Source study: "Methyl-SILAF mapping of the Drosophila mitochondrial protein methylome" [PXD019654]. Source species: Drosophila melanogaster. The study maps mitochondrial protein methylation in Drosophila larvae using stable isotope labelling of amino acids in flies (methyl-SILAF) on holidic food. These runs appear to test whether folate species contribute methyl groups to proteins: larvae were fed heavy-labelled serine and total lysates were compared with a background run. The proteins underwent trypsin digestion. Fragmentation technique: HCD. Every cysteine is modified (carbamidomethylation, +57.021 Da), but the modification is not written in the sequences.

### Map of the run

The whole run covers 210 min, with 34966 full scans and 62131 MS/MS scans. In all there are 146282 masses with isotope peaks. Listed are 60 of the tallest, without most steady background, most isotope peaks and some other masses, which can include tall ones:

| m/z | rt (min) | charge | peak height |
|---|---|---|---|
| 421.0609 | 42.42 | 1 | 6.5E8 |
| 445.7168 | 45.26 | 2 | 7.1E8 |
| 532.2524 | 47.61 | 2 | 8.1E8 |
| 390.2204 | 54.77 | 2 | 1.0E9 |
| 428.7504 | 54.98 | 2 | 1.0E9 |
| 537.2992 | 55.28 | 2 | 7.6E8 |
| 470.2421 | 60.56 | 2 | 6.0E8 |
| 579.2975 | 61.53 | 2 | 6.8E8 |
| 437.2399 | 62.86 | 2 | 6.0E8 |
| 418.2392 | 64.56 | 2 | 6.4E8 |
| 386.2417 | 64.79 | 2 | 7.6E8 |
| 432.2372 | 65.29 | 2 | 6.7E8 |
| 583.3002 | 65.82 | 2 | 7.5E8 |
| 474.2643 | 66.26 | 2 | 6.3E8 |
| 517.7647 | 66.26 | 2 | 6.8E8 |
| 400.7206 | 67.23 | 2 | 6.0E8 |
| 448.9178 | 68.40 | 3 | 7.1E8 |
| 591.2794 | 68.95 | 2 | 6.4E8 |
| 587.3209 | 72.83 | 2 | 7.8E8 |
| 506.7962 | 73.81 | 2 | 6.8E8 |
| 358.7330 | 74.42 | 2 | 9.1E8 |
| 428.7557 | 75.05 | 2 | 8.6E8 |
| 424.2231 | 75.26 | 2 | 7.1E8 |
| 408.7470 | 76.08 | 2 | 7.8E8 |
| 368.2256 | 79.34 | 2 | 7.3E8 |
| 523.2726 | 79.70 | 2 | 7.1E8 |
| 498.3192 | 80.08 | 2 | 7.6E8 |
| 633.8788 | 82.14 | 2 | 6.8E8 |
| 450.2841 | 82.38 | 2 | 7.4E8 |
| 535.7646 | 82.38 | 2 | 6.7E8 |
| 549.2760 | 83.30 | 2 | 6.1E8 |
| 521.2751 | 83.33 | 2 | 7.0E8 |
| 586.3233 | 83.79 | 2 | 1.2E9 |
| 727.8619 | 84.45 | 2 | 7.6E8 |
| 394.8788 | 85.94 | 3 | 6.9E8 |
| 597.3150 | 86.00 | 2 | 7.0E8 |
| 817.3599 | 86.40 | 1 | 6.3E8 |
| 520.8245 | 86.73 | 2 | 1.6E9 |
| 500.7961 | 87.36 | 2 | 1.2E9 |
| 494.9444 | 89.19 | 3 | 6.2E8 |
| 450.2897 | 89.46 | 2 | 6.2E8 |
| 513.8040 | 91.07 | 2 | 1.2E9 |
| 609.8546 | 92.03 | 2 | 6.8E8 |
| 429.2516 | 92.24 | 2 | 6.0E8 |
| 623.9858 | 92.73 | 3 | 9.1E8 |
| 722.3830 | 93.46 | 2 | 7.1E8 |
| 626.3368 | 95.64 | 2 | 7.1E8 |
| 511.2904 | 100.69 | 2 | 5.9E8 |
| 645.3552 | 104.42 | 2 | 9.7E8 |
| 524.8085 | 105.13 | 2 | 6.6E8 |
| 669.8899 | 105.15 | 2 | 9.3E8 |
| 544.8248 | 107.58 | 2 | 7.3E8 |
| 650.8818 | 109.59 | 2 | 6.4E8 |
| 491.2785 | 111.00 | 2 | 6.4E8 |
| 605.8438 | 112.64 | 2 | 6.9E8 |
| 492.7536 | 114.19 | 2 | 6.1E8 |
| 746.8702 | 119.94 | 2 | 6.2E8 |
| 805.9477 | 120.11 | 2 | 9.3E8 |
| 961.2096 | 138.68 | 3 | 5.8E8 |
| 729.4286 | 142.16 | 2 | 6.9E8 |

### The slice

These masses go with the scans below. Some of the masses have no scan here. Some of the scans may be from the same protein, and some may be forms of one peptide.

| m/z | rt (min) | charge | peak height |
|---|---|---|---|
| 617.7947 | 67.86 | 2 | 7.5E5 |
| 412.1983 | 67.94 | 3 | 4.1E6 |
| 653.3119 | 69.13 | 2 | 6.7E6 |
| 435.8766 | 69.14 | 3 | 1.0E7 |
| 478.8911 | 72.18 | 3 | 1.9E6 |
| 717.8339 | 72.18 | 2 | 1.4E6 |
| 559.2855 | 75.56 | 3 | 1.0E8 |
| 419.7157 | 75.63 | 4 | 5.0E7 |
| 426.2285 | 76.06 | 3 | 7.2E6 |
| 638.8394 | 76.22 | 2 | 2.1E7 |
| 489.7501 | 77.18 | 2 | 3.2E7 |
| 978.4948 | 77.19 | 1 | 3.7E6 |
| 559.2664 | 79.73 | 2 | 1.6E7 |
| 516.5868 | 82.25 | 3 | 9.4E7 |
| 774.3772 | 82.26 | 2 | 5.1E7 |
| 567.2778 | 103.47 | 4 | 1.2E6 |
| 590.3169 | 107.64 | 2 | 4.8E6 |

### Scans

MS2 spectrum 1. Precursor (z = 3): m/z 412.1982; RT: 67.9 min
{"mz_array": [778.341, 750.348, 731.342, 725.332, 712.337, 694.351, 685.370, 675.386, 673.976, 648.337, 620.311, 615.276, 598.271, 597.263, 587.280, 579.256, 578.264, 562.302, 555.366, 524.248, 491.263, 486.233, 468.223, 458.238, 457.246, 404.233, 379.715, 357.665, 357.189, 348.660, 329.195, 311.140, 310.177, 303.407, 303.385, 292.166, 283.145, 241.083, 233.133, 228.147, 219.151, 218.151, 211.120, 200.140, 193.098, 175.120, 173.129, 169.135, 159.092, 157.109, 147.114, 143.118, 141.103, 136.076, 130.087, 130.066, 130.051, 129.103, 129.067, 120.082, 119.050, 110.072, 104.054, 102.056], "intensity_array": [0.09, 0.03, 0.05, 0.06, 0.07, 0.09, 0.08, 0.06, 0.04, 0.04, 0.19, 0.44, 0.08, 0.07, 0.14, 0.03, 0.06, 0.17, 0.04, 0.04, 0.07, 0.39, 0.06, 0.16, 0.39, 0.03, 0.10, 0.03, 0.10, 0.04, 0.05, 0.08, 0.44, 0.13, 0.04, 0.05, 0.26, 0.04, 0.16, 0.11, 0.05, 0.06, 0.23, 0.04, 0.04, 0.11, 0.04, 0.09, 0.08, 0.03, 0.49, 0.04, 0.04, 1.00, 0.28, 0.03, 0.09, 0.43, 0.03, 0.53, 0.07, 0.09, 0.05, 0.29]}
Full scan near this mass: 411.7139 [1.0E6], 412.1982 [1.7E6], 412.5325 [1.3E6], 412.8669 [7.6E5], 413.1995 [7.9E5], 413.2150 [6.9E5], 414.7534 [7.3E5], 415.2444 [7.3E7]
Peptide call: AREEEYFYK (almost certain)
Assignments: {"136.08": "Y immonium", "120.08": "F immonium", "147.11": "y1", "615.28": "b5", "310.18": "y2", "129.10": "y1-H2O", "457.25": "y3", "486.23": "b4", "102.06": "E immonium", "130.09": "y1-NH3", "283.15": "internal YF-CO", "211.12": "b2-NH3", "620.31": "y4", "458.24": "a4", "587.28": "a5", "228.15": "b2", "357.19": "b3", "778.34": "b6", "311.14": "internal YF", "597.26": "b5-H2O", "468.22": "b4-H2O", "292.17": "y2-H2O", "731.34": "y5-H2O", "329.20": "a3", "750.35": "a6"}

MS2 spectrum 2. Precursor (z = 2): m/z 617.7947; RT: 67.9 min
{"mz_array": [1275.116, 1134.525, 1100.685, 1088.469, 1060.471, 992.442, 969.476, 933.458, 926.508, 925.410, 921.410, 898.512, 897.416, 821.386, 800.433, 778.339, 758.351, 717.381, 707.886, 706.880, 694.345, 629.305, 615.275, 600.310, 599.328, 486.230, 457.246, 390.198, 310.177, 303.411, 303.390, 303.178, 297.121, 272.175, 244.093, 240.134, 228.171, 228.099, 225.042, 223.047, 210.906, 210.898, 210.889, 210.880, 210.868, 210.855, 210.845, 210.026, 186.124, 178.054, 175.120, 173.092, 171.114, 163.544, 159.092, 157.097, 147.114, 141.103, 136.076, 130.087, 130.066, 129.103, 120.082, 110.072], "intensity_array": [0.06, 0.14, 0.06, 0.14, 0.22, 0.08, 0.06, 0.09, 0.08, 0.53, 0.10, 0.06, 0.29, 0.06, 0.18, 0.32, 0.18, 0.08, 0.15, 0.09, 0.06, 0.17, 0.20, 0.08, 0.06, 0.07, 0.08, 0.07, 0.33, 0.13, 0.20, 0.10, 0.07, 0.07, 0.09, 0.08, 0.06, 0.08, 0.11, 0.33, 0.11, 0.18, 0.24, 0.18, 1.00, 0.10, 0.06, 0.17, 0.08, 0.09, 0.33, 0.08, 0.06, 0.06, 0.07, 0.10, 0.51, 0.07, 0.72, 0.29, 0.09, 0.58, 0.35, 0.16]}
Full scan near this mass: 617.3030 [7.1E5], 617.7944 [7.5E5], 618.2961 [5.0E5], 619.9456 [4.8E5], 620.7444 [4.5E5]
The same neutral mass as scan 1, at another charge and at about the same time. Shared peaks include that scan's b4, b5, b6, y1, y2 and y3.
Peptide call: AREEEYFYK (almost certain)
Assignments: {"136.08": "Y immonium", "129.10": "y1-H2O", "925.41": "b7", "147.11": "y1", "120.08": "F immonium", "310.18": "y2", "778.34": "b6", "897.42": "a7", "130.09": "y1-NH3", "1060.47": "a8", "615.28": "b5", "1088.47": "b8", "457.25": "y3", "486.23": "b4"}

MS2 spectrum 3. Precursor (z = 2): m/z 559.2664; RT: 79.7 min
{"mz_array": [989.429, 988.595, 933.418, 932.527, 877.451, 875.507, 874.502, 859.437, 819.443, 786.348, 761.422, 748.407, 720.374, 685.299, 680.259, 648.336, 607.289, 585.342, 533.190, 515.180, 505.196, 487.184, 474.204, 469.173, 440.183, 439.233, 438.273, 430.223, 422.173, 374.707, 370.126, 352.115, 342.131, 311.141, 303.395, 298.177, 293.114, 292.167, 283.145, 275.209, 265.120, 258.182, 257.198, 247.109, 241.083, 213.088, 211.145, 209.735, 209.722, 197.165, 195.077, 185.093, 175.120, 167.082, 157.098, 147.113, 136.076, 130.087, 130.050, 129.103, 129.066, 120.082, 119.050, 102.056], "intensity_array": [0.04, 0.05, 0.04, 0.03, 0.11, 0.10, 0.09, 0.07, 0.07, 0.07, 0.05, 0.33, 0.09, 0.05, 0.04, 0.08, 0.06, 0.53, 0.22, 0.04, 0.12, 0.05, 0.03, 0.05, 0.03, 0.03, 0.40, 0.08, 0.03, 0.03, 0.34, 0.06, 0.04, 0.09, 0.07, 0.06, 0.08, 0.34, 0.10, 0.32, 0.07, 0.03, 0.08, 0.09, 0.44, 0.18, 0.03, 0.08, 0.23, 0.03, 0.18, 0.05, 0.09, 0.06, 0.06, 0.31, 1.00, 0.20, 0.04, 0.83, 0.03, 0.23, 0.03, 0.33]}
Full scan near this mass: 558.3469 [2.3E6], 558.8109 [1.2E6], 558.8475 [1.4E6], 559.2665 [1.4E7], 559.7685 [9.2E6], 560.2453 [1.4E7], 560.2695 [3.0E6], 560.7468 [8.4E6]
Peptide call: EE[-18.0106]EYFYKK (about even); or E[-18.0106]EEYFYKK (less likely); or EEE[-18.0106]YFYKK (less likely)
Assignments for the leading candidate: {"136.08": "Y immonium", "129.10": "y1-H2O", "585.34": "y4", "241.08": "b2", "438.27": "y3", "370.13": "b3", "292.17": "internal YK", "102.06": "a1", "748.41": "y5", "275.21": "y2", "147.11": "y1", "120.08": "F immonium", "533.19": "b4", "130.09": "y1-NH3", "213.09": "a2", "505.20": "a4", "877.45": "y6", "283.15": "internal YF-CO", "311.14": "internal YF", "430.22": "y6-H2O++", "293.11": "internal EY", "257.20": "y2-H2O", "859.44": "y6-H2O", "265.12": "internal EY-CO", "352.12": "b3-H2O", "515.18": "b4-H2O", "342.13": "a3", "680.26": "b5", "258.18": "y2-NH3", "422.17": "internal EYF-H2O", "440.18": "internal EYF", "374.71": "y5++", "439.23": "y6++", "474.20": "internal YFY"}

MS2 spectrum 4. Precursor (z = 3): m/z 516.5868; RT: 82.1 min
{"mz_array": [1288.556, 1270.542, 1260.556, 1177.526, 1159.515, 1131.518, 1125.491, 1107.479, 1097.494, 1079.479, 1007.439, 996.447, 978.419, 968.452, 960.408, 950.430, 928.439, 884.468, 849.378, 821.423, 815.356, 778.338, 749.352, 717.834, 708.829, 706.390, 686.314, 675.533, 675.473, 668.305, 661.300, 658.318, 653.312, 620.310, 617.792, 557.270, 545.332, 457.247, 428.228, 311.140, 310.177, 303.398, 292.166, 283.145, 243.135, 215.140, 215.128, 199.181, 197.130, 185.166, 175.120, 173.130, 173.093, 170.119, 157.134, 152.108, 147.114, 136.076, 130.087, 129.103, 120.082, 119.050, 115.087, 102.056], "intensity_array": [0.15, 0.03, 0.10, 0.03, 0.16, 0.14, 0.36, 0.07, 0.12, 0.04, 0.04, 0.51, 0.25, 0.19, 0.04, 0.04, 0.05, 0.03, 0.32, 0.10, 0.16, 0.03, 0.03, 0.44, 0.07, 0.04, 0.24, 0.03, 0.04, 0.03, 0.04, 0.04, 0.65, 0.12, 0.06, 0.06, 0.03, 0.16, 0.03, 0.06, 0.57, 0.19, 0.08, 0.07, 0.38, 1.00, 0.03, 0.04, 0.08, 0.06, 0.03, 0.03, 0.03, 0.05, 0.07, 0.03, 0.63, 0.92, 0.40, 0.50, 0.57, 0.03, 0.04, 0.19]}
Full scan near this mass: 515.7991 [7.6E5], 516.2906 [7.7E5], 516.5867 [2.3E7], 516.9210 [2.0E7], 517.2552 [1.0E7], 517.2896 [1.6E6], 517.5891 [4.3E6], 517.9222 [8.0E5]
Against scan 2, this peptide measures about 313.16 Da heavier. Shared peaks include scan 2's y1, y2 and y3. Moved by the same mass: scan 2's b5 to 928.44 (b8 here).
Peptide call: LEAAREEEYFYK (almost certain)
Assignments: {"215.14": "a2", "136.08": "Y immonium", "653.31": "y10++", "147.11": "y1", "310.18": "y2", "120.08": "F immonium", "129.10": "y1-H2O", "717.83": "y11++", "130.09": "y1-NH3", "243.14": "b2", "102.06": "E immonium", "457.25": "y3", "620.31": "y4", "292.17": "y2-H2O", "708.83": "y11-H2O++", "283.15": "internal YF-CO", "617.79": "y9++", "311.14": "internal YF", "928.44": "b8", "1007.44": "y7", "749.35": "y5", "428.23": "internal EAAR"}

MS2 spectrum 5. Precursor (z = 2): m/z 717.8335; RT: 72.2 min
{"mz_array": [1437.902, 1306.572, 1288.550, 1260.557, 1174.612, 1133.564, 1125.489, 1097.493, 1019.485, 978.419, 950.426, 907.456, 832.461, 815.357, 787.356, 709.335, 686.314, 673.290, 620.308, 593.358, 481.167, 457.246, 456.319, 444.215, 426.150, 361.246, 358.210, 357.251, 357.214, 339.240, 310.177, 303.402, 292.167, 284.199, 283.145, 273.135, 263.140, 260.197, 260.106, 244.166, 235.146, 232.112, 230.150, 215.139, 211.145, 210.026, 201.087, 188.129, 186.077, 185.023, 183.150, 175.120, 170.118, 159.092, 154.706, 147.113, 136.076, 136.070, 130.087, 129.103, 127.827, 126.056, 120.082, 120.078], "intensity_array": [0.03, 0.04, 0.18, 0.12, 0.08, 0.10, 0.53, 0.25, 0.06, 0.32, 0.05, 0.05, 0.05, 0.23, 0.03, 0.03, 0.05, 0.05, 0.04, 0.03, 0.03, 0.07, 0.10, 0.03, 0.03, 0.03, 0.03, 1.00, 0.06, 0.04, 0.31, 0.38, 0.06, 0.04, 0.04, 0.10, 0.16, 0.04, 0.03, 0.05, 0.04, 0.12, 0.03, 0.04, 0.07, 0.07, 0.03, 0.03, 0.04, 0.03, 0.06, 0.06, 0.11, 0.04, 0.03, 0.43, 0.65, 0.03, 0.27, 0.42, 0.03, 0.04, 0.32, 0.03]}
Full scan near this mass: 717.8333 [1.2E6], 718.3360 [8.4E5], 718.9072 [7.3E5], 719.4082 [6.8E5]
Against scan 4, this peptide measures about 113.09 Da lighter. The peaks in common include that scan's y1, y2, y3 and y4. Shifted by that mass: that scan's b8 to 815.36 (b7 here).
Peptide call: EAAREEEYFYK (almost certain)
Assignments: {"136.08": "Y immonium", "1125.49": "b9", "147.11": "y1", "129.10": "y1-H2O", "978.42": "b8", "120.08": "F immonium", "310.18": "y2", "130.09": "y1-NH3", "1097.49": "a9", "815.36": "b7", "1288.55": "b10", "1260.56": "a10", "457.25": "y3", "292.17": "y2-H2O", "950.43": "a8", "686.31": "b6", "620.31": "y4", "201.09": "b2", "787.36": "a7"}

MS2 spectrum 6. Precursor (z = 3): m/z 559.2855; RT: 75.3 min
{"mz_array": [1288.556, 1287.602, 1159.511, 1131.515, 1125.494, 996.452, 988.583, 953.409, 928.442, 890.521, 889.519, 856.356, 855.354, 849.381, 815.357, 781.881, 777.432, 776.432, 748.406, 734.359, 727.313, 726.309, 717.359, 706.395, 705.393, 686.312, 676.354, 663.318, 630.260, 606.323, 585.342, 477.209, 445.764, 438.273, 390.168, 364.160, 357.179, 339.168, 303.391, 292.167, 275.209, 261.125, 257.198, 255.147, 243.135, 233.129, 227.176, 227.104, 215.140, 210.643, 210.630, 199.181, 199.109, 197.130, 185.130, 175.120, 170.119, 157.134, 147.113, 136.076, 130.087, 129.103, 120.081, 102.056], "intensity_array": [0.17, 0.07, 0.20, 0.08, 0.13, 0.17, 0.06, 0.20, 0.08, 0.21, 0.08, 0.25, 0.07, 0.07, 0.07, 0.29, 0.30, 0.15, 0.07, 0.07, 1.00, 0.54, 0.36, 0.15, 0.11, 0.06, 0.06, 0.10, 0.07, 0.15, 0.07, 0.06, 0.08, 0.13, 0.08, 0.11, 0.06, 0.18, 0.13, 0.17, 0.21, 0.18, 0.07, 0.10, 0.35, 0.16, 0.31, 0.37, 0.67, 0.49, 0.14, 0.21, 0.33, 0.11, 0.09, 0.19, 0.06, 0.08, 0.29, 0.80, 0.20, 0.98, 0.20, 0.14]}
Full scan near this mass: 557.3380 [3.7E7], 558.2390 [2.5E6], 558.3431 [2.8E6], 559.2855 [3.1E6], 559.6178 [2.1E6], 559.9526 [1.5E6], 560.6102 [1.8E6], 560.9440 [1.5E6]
Against scan 4, this peptide measures about 128.10 Da heavier. The peaks in common include scan 4's b2, b8 and y1. Moved by the same mass, divided by the ion's charge: scan 4's y2 to 438.27 (y3 here), y3 to 585.34 (y4 here), y4 to 748.41 (y5 here), y10++ to 717.36 (y11++ here), y11++ to 781.88 (y12++ here).
Peptide call: LEAAREEEYFYKK (almost certain)
Assignments: {"129.10": "y1-H2O", "136.08": "Y immonium", "215.14": "a2", "717.36": "y11++", "243.14": "b2", "781.88": "y12++", "147.11": "y1", "275.21": "y2", "120.08": "F immonium", "130.09": "y1-NH3", "102.06": "E immonium", "438.27": "y3", "928.44": "b8", "585.34": "y4", "748.41": "y5", "257.20": "y2-H2O"}

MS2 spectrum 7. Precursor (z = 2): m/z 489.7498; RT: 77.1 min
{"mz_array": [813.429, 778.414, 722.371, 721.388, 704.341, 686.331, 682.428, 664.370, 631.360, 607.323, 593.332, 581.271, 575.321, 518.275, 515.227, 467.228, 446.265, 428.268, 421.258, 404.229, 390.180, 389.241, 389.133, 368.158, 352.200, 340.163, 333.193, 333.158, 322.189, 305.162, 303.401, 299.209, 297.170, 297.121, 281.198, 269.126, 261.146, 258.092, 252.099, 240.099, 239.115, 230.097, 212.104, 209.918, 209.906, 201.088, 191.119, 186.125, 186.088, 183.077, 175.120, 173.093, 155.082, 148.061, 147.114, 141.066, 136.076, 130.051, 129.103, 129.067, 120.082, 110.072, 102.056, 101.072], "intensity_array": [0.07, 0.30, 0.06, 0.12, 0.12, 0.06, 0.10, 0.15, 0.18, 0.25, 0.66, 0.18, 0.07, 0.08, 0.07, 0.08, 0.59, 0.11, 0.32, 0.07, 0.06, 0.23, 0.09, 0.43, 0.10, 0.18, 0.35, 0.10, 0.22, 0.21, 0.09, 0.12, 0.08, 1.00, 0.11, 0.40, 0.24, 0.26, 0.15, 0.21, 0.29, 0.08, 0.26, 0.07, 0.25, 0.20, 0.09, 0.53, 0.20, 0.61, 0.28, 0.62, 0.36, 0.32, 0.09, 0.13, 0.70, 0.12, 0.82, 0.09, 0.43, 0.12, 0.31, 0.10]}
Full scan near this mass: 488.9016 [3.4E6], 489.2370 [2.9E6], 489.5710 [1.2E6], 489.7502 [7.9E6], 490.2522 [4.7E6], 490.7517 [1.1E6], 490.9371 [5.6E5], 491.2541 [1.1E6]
Peptide call: EAGGAFGKLE (almost certain)
Assignments: {"297.12": "b4-H2O", "593.33": "y5", "173.09": "a2", "183.08": "b2-H2O", "446.27": "y4", "186.13": "internal GK", "368.16": "b5-H2O", "120.08": "F immonium", "333.19": "internal FGK", "148.06": "y1", "102.06": "a1", "778.41": "y8", "261.15": "y2", "389.24": "y3", "240.10": "b3-H2O", "201.09": "b2", "186.09": "internal AGG", "664.37": "y6", "721.39": "y7", "299.21": "internal GKL", "130.05": "y1-H2O", "101.07": "internal AG-CO", "333.16": "internal GGAF", "129.07": "internal AG", "297.17": "y5++", "404.23": "internal AFGK", "575.32": "y5-H2O", "813.43": "b9-H2O", "515.23": "b6-H2O"}

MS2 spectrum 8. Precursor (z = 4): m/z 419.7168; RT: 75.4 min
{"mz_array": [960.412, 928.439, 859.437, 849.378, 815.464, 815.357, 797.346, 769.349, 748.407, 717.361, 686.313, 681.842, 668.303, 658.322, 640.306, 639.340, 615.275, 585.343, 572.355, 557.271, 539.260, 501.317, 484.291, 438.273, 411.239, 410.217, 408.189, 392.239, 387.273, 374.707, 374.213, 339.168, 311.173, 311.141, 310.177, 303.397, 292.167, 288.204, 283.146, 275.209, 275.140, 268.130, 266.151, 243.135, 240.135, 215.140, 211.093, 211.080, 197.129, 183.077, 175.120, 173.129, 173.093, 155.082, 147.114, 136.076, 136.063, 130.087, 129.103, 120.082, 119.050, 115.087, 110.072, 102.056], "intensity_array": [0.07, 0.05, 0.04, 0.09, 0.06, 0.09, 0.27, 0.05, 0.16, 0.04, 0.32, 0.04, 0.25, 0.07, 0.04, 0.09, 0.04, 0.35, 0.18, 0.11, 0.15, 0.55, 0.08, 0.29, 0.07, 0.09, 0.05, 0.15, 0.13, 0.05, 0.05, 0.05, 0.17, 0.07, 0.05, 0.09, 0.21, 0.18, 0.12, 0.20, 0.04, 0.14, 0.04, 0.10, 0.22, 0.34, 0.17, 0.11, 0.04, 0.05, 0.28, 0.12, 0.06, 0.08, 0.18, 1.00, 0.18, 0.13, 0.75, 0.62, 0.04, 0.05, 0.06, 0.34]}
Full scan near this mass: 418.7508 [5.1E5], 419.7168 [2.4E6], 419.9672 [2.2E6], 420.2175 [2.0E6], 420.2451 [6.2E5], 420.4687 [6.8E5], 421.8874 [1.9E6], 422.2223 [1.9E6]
The same neutral mass as scan 6, at another charge and at about the same time. Recurring here: scan 6's b2, b8, y1, y2, y3, y4, y5 and y11++.
Peptide call: LEAAREEEYFYKK (almost certain)
Assignments: {"136.08": "Y immonium", "129.10": "y1-H2O", "120.08": "F immonium", "585.34": "y4", "102.06": "E immonium", "215.14": "a2", "438.27": "y3", "275.21": "y2", "147.11": "y1", "748.41": "y5", "130.09": "y1-NH3", "243.14": "b2", "928.44": "b8", "374.71": "y5++", "717.36": "y11++", "681.84": "y10++", "859.44": "y6-H2O"}

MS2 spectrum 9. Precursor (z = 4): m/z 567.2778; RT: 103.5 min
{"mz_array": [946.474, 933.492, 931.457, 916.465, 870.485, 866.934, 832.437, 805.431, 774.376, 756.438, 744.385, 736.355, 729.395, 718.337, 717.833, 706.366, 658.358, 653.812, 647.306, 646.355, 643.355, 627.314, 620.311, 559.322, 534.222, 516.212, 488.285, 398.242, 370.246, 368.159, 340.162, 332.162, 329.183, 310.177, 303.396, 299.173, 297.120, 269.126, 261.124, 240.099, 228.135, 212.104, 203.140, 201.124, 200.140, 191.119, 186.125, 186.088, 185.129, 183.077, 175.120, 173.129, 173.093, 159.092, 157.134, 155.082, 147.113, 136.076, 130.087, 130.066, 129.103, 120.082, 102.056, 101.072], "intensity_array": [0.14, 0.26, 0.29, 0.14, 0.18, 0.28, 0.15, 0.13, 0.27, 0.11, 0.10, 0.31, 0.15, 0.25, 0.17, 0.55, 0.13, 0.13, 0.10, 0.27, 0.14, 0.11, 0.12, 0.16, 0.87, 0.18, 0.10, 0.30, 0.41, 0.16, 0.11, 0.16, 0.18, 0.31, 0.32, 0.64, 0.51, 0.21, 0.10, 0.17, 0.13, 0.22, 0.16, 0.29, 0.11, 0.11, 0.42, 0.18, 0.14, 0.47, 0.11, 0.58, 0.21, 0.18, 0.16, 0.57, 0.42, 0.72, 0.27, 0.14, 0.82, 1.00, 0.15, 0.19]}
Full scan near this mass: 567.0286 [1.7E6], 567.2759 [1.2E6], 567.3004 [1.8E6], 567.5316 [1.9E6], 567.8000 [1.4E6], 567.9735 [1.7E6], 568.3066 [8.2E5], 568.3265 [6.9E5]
Peptide call: EAGGAFGKLEAAREEEYFYK picked at isotope +1 (highly likely)
Assignments: {"120.08": "F immonium", "129.10": "y1-H2O", "136.08": "Y immonium", "297.12": "b4-H2O", "183.08": "b2-H2O", "147.11": "y1", "310.18": "y2", "931.46": "y15-H2O++", "866.93": "y14++", "774.38": "y12++", "130.09": "y1-NH3", "718.34": "y11++ iso1", "173.09": "a2", "186.09": "internal AGG", "240.10": "b3-H2O", "717.83": "y11++", "368.16": "b5-H2O", "102.06": "a1", "620.31": "y4", "627.31": "y15+++"}

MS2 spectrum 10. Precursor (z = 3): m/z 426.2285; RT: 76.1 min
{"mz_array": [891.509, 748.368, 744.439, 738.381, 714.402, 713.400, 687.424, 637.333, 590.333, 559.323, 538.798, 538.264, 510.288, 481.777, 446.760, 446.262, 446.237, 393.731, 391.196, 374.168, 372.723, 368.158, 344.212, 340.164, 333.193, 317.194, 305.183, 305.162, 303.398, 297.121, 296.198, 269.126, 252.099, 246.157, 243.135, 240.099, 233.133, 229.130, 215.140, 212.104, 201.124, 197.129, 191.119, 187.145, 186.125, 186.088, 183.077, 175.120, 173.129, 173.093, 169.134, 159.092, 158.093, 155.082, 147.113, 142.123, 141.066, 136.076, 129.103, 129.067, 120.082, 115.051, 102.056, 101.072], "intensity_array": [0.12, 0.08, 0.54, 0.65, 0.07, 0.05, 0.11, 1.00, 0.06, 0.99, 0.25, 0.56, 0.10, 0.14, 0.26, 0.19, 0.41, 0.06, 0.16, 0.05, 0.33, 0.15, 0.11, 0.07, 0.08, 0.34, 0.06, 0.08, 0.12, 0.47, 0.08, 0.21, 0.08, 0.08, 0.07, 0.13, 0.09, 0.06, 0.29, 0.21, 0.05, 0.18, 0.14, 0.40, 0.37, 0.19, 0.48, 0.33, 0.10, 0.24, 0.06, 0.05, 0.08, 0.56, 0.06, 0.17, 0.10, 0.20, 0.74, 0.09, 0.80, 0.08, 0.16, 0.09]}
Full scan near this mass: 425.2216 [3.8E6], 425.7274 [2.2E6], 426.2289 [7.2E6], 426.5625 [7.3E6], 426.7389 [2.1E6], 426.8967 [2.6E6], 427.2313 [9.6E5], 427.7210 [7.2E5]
Relative to scan 7, the neutral mass is about 298.18 Da heavier. Moved by the same mass: scan 7's y1 to 446.24 (y4 here), y2 to 559.32 (y5 here), y3 to 687.42 (y6 here), y4 to 744.44 (y7 here), y5 to 891.51 (y8 here).
Peptide call: EAGGAFGKLEAAR (almost certain)
Assignments: {"559.32": "y5", "120.08": "F immonium", "744.44": "y7", "183.08": "b2-H2O", "297.12": "b4-H2O", "446.24": "y4", "186.13": "internal GK", "317.19": "y3", "175.12": "y1", "372.72": "y7++", "215.14": "internal LE-CO", "538.80": "y11++", "173.09": "a2", "446.26": "y8++", "186.09": "internal AGG", "102.06": "a1", "368.16": "b5-H2O", "481.78": "y9++", "240.10": "b3-H2O", "891.51": "y8", "344.21": "y6++", "687.42": "y6", "510.29": "y10++", "129.07": "internal AG", "101.07": "internal AG-CO", "246.16": "y2", "158.09": "y1-NH3", "115.05": "internal GG", "333.19": "internal FGK", "243.14": "internal LE", "229.13": "y2-NH3"}

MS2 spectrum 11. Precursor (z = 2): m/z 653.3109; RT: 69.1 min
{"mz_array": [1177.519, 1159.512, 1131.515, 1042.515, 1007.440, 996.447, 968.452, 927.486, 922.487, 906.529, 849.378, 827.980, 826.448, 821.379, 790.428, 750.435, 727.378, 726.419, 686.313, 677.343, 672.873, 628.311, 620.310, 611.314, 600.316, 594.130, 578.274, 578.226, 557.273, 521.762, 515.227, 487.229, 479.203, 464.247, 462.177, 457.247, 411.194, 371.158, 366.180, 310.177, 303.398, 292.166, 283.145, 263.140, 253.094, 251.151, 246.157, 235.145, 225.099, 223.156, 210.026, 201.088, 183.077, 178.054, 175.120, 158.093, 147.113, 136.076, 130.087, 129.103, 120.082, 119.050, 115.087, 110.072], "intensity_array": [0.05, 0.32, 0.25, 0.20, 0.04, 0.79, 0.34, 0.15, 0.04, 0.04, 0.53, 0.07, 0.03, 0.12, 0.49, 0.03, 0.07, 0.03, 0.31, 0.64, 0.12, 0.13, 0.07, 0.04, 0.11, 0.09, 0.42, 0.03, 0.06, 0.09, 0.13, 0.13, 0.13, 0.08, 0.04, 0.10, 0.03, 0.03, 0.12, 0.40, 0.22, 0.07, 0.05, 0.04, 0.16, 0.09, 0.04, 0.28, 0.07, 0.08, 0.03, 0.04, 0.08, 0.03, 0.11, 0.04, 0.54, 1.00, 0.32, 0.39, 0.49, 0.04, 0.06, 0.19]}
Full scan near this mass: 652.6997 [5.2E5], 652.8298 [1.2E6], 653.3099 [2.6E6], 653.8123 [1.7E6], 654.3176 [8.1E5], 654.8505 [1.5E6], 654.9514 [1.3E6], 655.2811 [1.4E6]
Compared with scan 2, the neutral mass is about 71.03 Da heavier. Shared peaks include scan 2's y1, y2 and y3. Moved by the same mass: scan 2's b4 to 557.27 (b5 here), b5 to 686.31 (b6 here), b6 to 849.38 (b7 here), b7 to 996.45 (b8 here), b8 to 1159.51 (b9 here).
Peptide call: AAREEEYFYK (almost certain)
Assignments: {"136.08": "Y immonium", "996.45": "b8", "147.11": "y1", "849.38": "b7", "120.08": "F immonium", "310.18": "y2", "129.10": "y1-H2O", "968.45": "a8", "130.09": "y1-NH3", "1159.51": "b9", "686.31": "b6", "1131.52": "a9", "821.38": "a7", "457.25": "y3", "292.17": "y2-H2O", "620.31": "y4", "557.27": "b5", "115.09": "a2", "1007.44": "y7"}

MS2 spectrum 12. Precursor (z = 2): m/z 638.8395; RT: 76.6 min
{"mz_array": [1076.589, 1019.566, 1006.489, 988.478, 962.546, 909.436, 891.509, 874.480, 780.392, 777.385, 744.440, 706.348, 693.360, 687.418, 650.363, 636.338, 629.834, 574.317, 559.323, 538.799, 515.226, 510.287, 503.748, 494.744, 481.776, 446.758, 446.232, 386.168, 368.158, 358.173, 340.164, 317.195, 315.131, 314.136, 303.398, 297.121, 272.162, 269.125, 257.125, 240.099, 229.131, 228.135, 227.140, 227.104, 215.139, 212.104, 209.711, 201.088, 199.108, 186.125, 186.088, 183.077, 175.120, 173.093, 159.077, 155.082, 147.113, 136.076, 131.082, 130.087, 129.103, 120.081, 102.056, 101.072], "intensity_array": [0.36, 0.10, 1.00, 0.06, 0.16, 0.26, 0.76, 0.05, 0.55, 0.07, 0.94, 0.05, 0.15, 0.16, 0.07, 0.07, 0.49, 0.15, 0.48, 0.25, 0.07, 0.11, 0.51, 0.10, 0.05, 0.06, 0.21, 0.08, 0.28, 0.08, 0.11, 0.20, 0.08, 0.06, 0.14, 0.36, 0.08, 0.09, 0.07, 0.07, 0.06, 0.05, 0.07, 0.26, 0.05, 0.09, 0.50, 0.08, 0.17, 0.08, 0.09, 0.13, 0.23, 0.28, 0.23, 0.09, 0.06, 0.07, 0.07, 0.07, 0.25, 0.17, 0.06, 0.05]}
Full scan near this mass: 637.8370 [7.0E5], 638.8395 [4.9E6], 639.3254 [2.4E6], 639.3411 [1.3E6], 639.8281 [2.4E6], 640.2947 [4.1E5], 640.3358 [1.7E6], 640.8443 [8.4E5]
Same neutral mass as scan 10, in a different charge state. Shared peaks include scan 10's y3, y5, y6, y7, y8, y9++, y10++ and y11++.
Peptide call: EAGGAFGKLEAAR (almost certain)
Assignments: {"744.44": "y7", "891.51": "y8", "629.83": "precursor-H2O++", "559.32": "y5", "297.12": "b4-H2O", "1076.59": "y11", "173.09": "a2", "368.16": "b5-H2O", "538.80": "y11++", "175.12": "y1", "317.20": "y3", "120.08": "F immonium", "687.42": "y6", "962.55": "y9", "574.32": "y12++", "183.08": "b2-H2O", "510.29": "y10++", "1019.57": "y10", "186.09": "internal AGG", "186.13": "internal GK", "201.09": "b2", "358.17": "a5", "386.17": "b5", "315.13": "b4", "240.10": "b3-H2O", "515.23": "b6-H2O", "257.13": "internal AGGA", "229.13": "y2-NH3", "102.06": "a1", "481.78": "y9++", "874.48": "y8-NH3"}

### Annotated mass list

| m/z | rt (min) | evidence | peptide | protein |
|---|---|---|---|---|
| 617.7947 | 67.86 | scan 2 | AREEEYFYK | ATP synthase F1 subunit epsilon (Q0E8X8) |
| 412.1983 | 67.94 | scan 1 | AREEEYFYK | ATP synthase F1 subunit epsilon (Q0E8X8) |
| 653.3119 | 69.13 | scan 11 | AAREEEYFYK | ATP synthase F1 subunit epsilon (Q0E8X8) |
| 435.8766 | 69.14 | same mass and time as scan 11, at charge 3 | AAREEEYFYK | ATP synthase F1 subunit epsilon (Q0E8X8) |
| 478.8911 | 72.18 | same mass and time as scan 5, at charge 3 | EAAREEEYFYK | ATP synthase F1 subunit epsilon (Q0E8X8) |
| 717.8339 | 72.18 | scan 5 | EAAREEEYFYK | ATP synthase F1 subunit epsilon (Q0E8X8) |
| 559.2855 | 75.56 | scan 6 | LEAAREEEYFYKK | ATP synthase F1 subunit epsilon (Q0E8X8) |
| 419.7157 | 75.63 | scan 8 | LEAAREEEYFYKK | ATP synthase F1 subunit epsilon (Q0E8X8) |
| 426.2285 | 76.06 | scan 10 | EAGGAFGKLEAAR | ATP synthase F1 subunit epsilon (Q0E8X8) |
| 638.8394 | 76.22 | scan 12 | EAGGAFGKLEAAR | ATP synthase F1 subunit epsilon (Q0E8X8) |
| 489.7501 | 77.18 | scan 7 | EAGGAFGKLE | ATP synthase F1 subunit epsilon (Q0E8X8) |
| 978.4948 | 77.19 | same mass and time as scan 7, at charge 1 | EAGGAFGKLE | ATP synthase F1 subunit epsilon (Q0E8X8) |
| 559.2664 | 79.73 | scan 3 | EE[-18.0106]EYFYKK (site uncertain) | ATP synthase F1 subunit epsilon (Q0E8X8) |
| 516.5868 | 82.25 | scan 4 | LEAAREEEYFYK | ATP synthase F1 subunit epsilon (Q0E8X8) |
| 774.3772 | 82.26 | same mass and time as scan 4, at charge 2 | LEAAREEEYFYK | ATP synthase F1 subunit epsilon (Q0E8X8) |
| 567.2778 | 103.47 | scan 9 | EAGGAFGKLEAAREEEYFYK picked at isotope +1 | ATP synthase F1 subunit epsilon (Q0E8X8) |
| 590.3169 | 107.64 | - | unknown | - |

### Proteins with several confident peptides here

- Scans 1, 2, 3, 4, 5, 6, 7, 8, 9, 10, 11 and 12: 9 peptides of ATP synthase F1 subunit epsilon (BcDNA:RE33866, Q0E8X8). These scans cover residues 45-65 of its 107 residues.